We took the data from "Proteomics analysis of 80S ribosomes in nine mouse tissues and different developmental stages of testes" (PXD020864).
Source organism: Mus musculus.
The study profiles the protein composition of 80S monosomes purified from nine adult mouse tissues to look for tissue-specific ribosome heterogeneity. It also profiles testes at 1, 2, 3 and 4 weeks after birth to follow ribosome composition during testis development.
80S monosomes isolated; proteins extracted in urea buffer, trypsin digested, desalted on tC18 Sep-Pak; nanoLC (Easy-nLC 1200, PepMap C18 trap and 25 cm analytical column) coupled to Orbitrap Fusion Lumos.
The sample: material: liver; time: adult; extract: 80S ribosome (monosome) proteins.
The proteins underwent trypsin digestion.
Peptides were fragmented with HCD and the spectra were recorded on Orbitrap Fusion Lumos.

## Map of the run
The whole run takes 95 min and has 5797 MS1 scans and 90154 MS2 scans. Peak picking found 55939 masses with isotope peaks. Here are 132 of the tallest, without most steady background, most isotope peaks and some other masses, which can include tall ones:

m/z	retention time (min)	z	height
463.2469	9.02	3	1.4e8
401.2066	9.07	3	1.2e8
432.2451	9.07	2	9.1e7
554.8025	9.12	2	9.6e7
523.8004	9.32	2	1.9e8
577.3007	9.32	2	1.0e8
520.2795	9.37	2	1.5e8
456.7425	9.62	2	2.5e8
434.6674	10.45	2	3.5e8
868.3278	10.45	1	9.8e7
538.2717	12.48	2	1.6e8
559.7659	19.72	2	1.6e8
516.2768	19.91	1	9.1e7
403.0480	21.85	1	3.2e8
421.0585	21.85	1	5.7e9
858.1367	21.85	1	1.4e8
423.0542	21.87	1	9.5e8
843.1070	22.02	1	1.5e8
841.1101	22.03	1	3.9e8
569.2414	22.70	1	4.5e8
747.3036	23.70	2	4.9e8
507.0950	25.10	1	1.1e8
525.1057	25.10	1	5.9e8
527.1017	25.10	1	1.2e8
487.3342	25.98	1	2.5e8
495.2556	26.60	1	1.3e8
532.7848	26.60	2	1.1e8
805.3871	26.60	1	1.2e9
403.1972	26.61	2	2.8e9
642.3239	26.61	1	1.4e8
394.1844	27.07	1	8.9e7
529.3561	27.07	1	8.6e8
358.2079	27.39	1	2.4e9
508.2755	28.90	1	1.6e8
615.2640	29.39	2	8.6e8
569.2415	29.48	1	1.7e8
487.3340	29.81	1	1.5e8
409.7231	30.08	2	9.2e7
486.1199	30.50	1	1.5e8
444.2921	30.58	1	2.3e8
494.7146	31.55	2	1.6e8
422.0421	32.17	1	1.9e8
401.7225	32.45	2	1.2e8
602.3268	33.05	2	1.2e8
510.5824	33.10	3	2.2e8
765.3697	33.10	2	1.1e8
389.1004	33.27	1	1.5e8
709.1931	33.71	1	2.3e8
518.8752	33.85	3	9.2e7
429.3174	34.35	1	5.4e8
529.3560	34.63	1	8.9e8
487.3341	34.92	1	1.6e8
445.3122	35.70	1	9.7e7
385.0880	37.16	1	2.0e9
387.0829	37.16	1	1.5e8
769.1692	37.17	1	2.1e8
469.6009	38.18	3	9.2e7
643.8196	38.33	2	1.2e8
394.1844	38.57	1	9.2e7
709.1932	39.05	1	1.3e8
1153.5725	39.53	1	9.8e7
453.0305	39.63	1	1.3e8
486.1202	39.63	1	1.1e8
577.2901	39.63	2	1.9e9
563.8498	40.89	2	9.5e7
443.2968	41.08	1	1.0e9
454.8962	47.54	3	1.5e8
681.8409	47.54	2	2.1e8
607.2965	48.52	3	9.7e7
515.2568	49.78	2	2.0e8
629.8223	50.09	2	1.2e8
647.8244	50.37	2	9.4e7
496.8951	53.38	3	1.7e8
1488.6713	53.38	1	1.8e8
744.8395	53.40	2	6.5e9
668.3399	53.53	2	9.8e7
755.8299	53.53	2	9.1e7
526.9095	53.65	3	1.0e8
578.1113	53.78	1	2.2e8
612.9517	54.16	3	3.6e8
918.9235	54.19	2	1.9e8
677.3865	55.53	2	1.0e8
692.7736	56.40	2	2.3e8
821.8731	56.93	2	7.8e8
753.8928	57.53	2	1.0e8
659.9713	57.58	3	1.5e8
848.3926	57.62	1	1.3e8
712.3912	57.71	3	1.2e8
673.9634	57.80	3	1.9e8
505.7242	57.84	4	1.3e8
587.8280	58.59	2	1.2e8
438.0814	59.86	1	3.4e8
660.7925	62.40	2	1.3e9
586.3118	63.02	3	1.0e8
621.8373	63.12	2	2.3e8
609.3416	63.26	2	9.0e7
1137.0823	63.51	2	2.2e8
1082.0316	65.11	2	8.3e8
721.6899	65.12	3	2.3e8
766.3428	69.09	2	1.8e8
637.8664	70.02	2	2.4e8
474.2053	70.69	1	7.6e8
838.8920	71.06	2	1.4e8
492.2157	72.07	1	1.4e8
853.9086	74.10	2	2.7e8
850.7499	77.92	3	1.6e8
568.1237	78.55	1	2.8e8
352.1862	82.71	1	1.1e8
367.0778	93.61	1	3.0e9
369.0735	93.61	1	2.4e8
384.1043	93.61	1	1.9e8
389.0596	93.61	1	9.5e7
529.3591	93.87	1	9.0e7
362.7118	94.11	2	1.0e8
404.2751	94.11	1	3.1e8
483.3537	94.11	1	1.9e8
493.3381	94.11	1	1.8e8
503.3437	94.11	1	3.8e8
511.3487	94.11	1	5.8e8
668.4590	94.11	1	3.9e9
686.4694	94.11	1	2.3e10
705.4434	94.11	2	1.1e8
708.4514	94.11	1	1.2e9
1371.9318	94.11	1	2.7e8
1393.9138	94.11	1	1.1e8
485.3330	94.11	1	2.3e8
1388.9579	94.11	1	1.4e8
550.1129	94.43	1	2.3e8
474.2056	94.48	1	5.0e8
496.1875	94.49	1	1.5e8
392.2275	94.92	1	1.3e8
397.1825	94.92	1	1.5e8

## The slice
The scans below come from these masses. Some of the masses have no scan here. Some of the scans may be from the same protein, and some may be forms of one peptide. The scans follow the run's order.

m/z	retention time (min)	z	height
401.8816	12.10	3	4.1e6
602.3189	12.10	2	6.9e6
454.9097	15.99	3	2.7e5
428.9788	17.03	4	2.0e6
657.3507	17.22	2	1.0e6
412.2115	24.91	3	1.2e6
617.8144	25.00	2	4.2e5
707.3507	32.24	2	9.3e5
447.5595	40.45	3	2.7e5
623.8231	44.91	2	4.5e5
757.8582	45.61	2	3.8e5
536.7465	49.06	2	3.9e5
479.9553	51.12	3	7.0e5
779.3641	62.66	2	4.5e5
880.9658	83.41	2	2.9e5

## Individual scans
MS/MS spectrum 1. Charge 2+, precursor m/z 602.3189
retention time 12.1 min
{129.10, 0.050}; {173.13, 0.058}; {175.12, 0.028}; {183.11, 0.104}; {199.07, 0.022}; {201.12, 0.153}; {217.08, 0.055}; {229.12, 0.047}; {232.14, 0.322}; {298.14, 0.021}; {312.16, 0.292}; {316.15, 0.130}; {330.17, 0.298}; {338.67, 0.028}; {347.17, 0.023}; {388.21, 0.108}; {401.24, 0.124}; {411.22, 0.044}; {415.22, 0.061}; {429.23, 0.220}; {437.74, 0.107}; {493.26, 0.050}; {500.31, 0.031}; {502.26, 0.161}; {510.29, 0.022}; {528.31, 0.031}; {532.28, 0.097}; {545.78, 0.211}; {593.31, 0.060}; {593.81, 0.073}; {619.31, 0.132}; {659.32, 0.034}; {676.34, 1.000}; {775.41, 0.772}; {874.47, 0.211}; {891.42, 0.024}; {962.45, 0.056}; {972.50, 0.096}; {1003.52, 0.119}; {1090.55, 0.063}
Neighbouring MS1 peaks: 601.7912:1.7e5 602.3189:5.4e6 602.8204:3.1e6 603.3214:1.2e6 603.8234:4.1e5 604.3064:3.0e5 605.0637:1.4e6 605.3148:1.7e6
What each peak is: 175.12 = y1, 232.14 = y2, 347.17 = y3, 532.28 = y5, 619.31 = y6, 676.34 = y7, 338.67 = y7(2+), 775.41 = y8, 388.21 = y8(2+), 874.47 = y9, 437.74 = y9(2+), 1003.52 = y10, 502.26 = y10(2+), 1090.55 = y11, 545.78 = y11(2+), 201.12 = b2, 330.17 = b3, 429.23 = b4, 528.31 = b5, 972.50 = b10, 659.32 = y7-NH3, 493.26 = y10-H2O(2+), 183.11 = b2-H2O, 312.16 = b3-H2O, 411.22 = b4-H2O, 510.29 = b5-H2O, 173.13 = a2, 401.24 = a4, 500.31 = a5, 593.31 = precursor-H2O(2+), 593.81 = precursor-NH3(2+), 199.07 = int(SE-H2O), 217.08 = int(SE), 229.12 = int(EV), 298.14 = int(SEV-H2O), 316.15 = int(SEV), 415.22 = int(SEVV)
Best candidate: LSEVVGSGKDGR (confident)
Protein: Lipoamide acyltransferase component of branched-chain alpha-keto acid dehydrogenase complex, mitochondrial (Dbt, P53395)

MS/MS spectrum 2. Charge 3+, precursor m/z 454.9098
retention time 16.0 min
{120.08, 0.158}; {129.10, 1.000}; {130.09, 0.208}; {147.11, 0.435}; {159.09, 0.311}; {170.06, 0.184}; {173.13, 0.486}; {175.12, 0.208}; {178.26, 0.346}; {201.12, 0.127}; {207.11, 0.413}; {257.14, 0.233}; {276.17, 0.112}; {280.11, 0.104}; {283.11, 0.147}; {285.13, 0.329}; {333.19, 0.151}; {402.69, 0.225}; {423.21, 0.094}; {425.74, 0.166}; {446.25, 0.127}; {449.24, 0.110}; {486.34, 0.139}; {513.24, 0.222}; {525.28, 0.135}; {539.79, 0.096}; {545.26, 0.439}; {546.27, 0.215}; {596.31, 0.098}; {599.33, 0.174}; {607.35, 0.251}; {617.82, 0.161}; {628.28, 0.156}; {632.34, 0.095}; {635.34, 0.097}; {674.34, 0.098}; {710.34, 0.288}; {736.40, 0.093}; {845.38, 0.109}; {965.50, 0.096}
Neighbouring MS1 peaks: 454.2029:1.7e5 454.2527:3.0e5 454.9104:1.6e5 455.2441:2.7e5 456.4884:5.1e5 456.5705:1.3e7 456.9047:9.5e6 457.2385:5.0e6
What each peak is: 147.11 = y1, 607.35 = y5, 425.74 = y7(2+), 965.50 = y8, 539.79 = y9(2+), 285.13 = b2, 513.24 = b4, 628.28 = b5, 129.10 = y1-H2O, 130.09 = y1-NH3, 257.14 = a2, 449.24 = precursor-NH3(3+), 120.08 = imm F
Best candidate: HFLDDKGQFKK (confident)
Protein: Cytochrome P450 2A5 (Cyp2a5, P20852) (or a close relative)

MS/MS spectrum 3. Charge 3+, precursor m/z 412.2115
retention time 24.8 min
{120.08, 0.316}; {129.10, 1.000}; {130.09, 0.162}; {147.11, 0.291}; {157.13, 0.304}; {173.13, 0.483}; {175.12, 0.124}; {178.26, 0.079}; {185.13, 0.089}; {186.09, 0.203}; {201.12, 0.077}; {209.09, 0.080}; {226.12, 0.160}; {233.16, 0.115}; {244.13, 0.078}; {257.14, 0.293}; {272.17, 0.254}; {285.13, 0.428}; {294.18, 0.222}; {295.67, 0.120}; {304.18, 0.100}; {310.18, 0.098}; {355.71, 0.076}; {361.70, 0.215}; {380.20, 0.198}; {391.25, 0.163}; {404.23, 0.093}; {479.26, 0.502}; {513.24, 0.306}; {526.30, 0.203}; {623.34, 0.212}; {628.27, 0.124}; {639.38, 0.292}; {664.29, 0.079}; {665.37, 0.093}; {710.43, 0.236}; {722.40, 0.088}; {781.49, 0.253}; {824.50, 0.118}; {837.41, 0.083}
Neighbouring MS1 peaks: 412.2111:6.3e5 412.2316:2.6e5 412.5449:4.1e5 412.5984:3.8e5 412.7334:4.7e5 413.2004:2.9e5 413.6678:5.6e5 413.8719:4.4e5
Against scan 2, the neutral mass is about 128.09 Da lighter. Recurring here: scan 2's b2, b4, b5 and y1. Shifted by that mass, divided by the ion's charge: scan 2's y5 to 479.26 (y4 here), y7(2+) to 361.70 (y6(2+) here), y8 to 837.41 (y7 here).
What each peak is: 147.11 = y1, 294.18 = y2, 479.26 = y4, 304.18 = y5(2+), 361.70 = y6(2+), 837.41 = y7, 285.13 = b2, 513.24 = b4, 628.27 = b5, 129.10 = y1-H2O, 130.09 = y1-NH3, 404.23 = y3-H2O, 295.67 = y5-NH3(2+), 380.20 = b3-H2O, 257.14 = a2, 120.08 = imm F
Best candidate: HFLDDKGQFK (confident)
Protein: Cytochrome P450 2A5 (Cyp2a5, P20852) (or a close relative)

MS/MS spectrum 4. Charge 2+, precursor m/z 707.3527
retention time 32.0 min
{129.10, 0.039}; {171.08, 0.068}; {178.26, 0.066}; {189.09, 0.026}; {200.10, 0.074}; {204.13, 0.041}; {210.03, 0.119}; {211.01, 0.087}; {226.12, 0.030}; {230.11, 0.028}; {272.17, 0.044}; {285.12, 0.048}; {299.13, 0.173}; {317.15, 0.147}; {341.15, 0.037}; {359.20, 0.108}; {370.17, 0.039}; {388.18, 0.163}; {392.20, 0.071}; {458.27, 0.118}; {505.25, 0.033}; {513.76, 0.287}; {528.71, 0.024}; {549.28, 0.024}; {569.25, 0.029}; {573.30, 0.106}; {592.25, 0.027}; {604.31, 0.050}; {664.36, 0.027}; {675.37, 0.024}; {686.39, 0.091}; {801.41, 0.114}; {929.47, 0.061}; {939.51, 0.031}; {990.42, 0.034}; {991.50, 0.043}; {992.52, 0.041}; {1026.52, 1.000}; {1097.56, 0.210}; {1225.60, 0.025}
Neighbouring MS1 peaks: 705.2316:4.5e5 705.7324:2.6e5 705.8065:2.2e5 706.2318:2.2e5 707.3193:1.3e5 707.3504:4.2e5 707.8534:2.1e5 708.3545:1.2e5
What each peak is: 272.17 = y2, 359.20 = y3, 458.27 = y4, 573.30 = y5, 801.41 = y7, 929.47 = y8, 1026.52 = y9, 513.76 = y9(2+), 1097.56 = y10, 549.28 = y10(2+), 189.09 = b2, 317.15 = b3, 388.18 = b4, 505.25 = y9-NH3(2+), 604.31 = y11-H2O(2+), 171.08 = b2-H2O, 299.13 = b3-H2O, 370.17 = b4-H2O, 200.10 = int(QA), 226.12 = int(PQ), 230.11 = int(TQ), 341.15 = int(PQD), 569.25 = int(PQDID)
Best candidate: STQAPQDIDVSPR (confident)
Protein: Cytochrome P450 2A5 (Cyp2a5, P20852)

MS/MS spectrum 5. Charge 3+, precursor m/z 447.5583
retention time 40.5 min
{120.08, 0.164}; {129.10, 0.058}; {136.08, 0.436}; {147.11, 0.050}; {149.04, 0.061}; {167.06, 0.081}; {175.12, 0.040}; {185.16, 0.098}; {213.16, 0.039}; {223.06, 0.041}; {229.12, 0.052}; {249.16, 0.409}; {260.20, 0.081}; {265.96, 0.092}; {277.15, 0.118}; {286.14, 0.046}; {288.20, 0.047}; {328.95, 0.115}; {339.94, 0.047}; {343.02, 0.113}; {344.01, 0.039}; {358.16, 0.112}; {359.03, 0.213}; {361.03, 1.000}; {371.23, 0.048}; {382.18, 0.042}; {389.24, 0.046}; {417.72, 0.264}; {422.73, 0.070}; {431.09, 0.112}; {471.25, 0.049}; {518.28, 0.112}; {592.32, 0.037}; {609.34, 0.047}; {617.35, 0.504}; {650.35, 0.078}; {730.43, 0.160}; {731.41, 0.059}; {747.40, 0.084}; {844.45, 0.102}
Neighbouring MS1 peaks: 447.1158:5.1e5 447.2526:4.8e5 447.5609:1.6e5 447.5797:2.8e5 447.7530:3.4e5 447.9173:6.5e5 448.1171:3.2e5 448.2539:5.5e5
What each peak is: 147.11 = y1, 382.18 = b3, 129.10 = y1-H2O, 471.25 = y8-H2O(2+), 120.08 = imm F
Best candidate: FFSNPKDFNPK (possible)
Protein: Cytochrome P450 2A5 (Cyp2a5, P20852) (or a close relative), if the peptide is right

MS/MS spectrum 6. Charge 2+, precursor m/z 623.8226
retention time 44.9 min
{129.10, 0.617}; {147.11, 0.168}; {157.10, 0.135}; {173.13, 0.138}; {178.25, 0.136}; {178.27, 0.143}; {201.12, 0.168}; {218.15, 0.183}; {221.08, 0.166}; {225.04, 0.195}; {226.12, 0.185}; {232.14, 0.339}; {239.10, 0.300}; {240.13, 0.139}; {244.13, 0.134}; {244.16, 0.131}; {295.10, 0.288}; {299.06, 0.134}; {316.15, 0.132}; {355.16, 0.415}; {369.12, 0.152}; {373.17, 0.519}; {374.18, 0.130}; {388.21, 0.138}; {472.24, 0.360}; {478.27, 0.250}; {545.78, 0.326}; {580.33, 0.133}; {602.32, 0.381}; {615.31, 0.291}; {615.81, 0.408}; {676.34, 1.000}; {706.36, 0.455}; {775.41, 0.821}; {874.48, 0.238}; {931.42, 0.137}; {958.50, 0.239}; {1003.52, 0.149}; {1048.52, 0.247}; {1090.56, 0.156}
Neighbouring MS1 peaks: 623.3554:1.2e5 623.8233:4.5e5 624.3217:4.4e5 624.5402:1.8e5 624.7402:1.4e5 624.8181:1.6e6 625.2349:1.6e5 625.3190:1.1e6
Relative to scan 1, the neutral mass is about 43.01 Da heavier. The peaks in common include that scan's y2, y7, y8, y8(2+), y9, y10, y11 and y11(2+). Shifted by that mass: that scan's b2 to 244.13, b3 to 373.17, b4 to 472.24.
What each peak is: 232.14 = y2, 676.34 = y7, 775.41 = y8, 388.21 = y8(2+), 874.48 = y9, 1003.52 = y10, 1090.56 = y11, 545.78 = y11(2+), 157.10 = b1, 244.13 = b2, 373.17 = b3, 472.24 = b4, 226.12 = b2-H2O, 355.16 = b3-H2O, 129.10 = a1, 615.31 = precursor-NH3(2+), 316.15 = int(SEV), 615.81 = precursor-NH3(2+) isotope
Best candidate: (carb)-LSEVVGSGKDGR (probable)
Protein: Lipoamide acyltransferase component of branched-chain alpha-keto acid dehydrogenase complex, mitochondrial (Dbt, P53395)

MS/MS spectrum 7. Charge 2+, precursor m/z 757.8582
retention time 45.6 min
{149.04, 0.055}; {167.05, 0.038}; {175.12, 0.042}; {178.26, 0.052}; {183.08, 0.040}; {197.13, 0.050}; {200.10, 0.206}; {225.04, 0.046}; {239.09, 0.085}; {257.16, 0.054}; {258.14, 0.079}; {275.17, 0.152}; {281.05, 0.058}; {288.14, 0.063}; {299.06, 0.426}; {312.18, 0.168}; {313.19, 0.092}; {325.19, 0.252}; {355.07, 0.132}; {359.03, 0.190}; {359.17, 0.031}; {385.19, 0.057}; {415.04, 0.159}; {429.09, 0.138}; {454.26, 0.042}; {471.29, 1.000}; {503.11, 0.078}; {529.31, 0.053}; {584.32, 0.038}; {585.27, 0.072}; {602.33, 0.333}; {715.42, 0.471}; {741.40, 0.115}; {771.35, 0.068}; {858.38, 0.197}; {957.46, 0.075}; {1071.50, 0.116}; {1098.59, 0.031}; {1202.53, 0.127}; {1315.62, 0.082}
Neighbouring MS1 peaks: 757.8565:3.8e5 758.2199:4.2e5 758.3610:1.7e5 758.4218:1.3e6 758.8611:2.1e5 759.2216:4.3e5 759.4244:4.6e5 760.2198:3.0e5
What each peak is: 175.12 = y1, 312.18 = y2, 585.27 = y5, 771.35 = y6, 858.38 = y7, 957.46 = y8, 1071.50 = y9, 1202.53 = y10, 1315.62 = y11, 200.10 = b2, 313.19 = b3, 183.08 = b2-NH3, 359.17 = int(IMN)
Best candidate: AQIMNVSWSADHR (confident)
Protein: Lipoamide acyltransferase component of branched-chain alpha-keto acid dehydrogenase complex, mitochondrial (Dbt, P53395)

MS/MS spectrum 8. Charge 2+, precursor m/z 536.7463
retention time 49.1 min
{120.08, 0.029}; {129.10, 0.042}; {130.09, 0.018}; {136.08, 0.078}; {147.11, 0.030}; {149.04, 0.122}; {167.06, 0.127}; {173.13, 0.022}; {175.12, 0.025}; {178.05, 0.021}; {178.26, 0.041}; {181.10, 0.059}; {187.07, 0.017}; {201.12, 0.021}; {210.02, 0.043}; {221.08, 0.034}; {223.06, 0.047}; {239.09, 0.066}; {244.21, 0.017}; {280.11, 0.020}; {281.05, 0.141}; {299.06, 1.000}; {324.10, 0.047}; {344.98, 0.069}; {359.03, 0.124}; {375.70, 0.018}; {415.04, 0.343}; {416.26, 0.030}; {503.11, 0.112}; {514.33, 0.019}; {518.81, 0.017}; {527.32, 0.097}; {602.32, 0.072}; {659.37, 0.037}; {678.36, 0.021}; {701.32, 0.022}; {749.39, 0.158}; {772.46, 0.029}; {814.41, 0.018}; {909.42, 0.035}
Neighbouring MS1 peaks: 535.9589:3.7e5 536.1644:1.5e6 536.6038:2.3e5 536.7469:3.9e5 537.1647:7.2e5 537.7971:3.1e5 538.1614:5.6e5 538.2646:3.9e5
What each peak is: 175.12 = y1, 416.26 = y4, 602.32 = y6, 749.39 = y7, 909.42 = y8, 324.10 = b2, 120.08 = imm F, 136.08 = imm Y
Best candidate: YC(cam)FGEGLAR (probable)
Protein: Cytochrome P450 2A5 (Cyp2a5, P20852) (or a close relative)

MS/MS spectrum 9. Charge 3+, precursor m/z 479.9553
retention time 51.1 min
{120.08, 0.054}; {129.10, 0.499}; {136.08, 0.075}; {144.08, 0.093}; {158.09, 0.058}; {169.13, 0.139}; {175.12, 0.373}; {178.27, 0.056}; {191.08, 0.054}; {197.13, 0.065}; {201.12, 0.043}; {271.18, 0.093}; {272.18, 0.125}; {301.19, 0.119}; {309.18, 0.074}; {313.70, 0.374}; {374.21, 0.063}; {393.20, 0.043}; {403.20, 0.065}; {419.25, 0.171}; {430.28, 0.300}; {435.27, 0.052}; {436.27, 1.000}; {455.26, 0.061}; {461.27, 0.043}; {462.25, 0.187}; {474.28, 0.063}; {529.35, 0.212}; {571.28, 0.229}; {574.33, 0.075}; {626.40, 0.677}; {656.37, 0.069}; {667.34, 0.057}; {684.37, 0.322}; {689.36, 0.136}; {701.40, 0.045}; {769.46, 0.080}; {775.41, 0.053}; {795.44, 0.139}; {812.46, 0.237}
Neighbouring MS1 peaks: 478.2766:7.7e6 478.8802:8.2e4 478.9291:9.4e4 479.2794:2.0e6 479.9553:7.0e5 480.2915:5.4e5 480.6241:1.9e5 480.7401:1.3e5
What each peak is: 175.12 = y1, 430.28 = y4, 529.35 = y5, 626.40 = y6, 313.70 = y6(2+), 571.28 = b4, 684.37 = b5, 812.46 = b6, 455.26 = b7(2+), 158.09 = y1-NH3, 667.34 = b5-NH3, 795.44 = b6-NH3, 129.10 = a1, 656.37 = a5, 474.28 = precursor-NH3(3+), 169.13 = int(PV-CO), 197.13 = int(PV)
Best candidate: (carb)-LREELKPVALAR (probable)
Protein: Lipoamide acyltransferase component of branched-chain alpha-keto acid dehydrogenase complex, mitochondrial (Dbt, P53395)

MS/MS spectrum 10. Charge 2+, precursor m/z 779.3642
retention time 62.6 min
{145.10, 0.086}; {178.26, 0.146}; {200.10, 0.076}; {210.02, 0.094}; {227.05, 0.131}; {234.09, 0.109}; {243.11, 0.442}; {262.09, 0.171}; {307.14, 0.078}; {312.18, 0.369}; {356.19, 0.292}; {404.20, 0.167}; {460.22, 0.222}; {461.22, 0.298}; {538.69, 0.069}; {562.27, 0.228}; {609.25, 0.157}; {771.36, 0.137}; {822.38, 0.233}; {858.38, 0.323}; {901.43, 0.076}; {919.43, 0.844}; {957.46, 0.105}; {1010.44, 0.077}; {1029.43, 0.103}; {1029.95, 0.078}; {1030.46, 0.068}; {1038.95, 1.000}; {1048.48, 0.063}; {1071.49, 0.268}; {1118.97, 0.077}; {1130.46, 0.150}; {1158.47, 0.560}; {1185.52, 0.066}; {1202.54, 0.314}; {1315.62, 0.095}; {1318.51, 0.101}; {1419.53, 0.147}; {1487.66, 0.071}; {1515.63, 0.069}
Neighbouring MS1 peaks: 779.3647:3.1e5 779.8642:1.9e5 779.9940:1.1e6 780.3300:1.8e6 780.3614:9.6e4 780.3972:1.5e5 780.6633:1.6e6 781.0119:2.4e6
Relative to scan 7, this peptide measures about 43.01 Da heavier. Recurring here: that scan's y2, y6, y7, y8, y9, y10 and y11. Shifted by that mass: scan 7's b2 to 243.11, b3 to 356.19.
What each peak is: 312.18 = y2, 771.36 = y6, 858.38 = y7, 957.46 = y8, 1071.49 = y9, 1202.54 = y10, 1315.62 = y11, 243.11 = b2, 356.19 = b3, 1185.52 = y10-NH3, 460.22 = int(VSWS)
Best candidate: (carb)-AQIMNVSWSADHR (likely)
Protein: Lipoamide acyltransferase component of branched-chain alpha-keto acid dehydrogenase complex, mitochondrial (Dbt, P53395), if the peptide is right

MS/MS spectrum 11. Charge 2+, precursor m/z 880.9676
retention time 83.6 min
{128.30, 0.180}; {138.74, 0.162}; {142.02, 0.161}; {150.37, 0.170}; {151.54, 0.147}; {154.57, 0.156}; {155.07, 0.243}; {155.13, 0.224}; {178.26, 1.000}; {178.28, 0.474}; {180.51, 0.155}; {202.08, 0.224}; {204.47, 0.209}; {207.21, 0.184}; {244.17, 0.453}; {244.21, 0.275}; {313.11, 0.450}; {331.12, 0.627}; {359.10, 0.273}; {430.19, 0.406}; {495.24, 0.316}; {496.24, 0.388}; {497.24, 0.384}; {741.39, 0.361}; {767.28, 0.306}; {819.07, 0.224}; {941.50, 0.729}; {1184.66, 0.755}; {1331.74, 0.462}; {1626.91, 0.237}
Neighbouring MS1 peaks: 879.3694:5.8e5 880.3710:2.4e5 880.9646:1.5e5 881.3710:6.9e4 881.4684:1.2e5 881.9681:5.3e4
What each peak is: 244.17 = y2, 1184.66 = y11, 1331.74 = y12, 202.08 = b2, 331.12 = b3, 430.19 = b4, 313.11 = b3-H2O
Best candidate: (carb)-GTEVFPMLGSVLKDPK (unlikely)
Protein: Cytochrome P450 2A5 (Cyp2a5, P20852) (or a close relative), if the peptide is right

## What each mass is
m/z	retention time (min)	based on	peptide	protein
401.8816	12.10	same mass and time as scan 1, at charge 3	LSEVVGSGKDGR	Dbt
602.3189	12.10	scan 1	LSEVVGSGKDGR	Dbt
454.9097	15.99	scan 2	HFLDDKGQFKK	Cyp2a5 (or a close relative)
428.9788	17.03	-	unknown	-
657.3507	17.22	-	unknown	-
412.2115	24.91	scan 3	HFLDDKGQFK	Cyp2a5 (or a close relative)
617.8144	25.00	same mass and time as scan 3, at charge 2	HFLDDKGQFK	Cyp2a5 (or a close relative)
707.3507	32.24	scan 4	STQAPQDIDVSPR	Cyp2a5
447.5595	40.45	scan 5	FFSNPKDFNPK (uncertain)	Cyp2a5 (or a close relative), if the peptide is right
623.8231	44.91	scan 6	(carb)-LSEVVGSGKDGR	Dbt
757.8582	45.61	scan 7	AQIMNVSWSADHR	Dbt
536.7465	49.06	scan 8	YC(cam)FGEGLAR	Cyp2a5 (or a close relative)
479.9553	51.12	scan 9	(carb)-LREELKPVALAR	Dbt
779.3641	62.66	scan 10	(carb)-AQIMNVSWSADHR (uncertain)	Dbt, if the peptide is right
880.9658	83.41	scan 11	(carb)-GTEVFPMLGSVLKDPK (only a guess)	Cyp2a5 (or a close relative), if the peptide is right

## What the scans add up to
- Scans 1, 6, 7 and 9: 3 peptides of Lipoamide acyltransferase component of branched-chain alpha-keto acid dehydrogenase complex, mitochondrial (Dbt, P53395). These scans cover residues 188-199, 290-301 and 441-453 of its 482 residues. Scan 10 may belong here too.
- Scans 2, 3, 4 and 8: 4 peptides of Cytochrome P450 2A5 (Cyp2a5, P20852). These scans cover residues 415-425, 438-446 and 464-476 of its 494 residues. 3 of the peptides could also come from a close relative. Scans 5 and 11 may belong here too.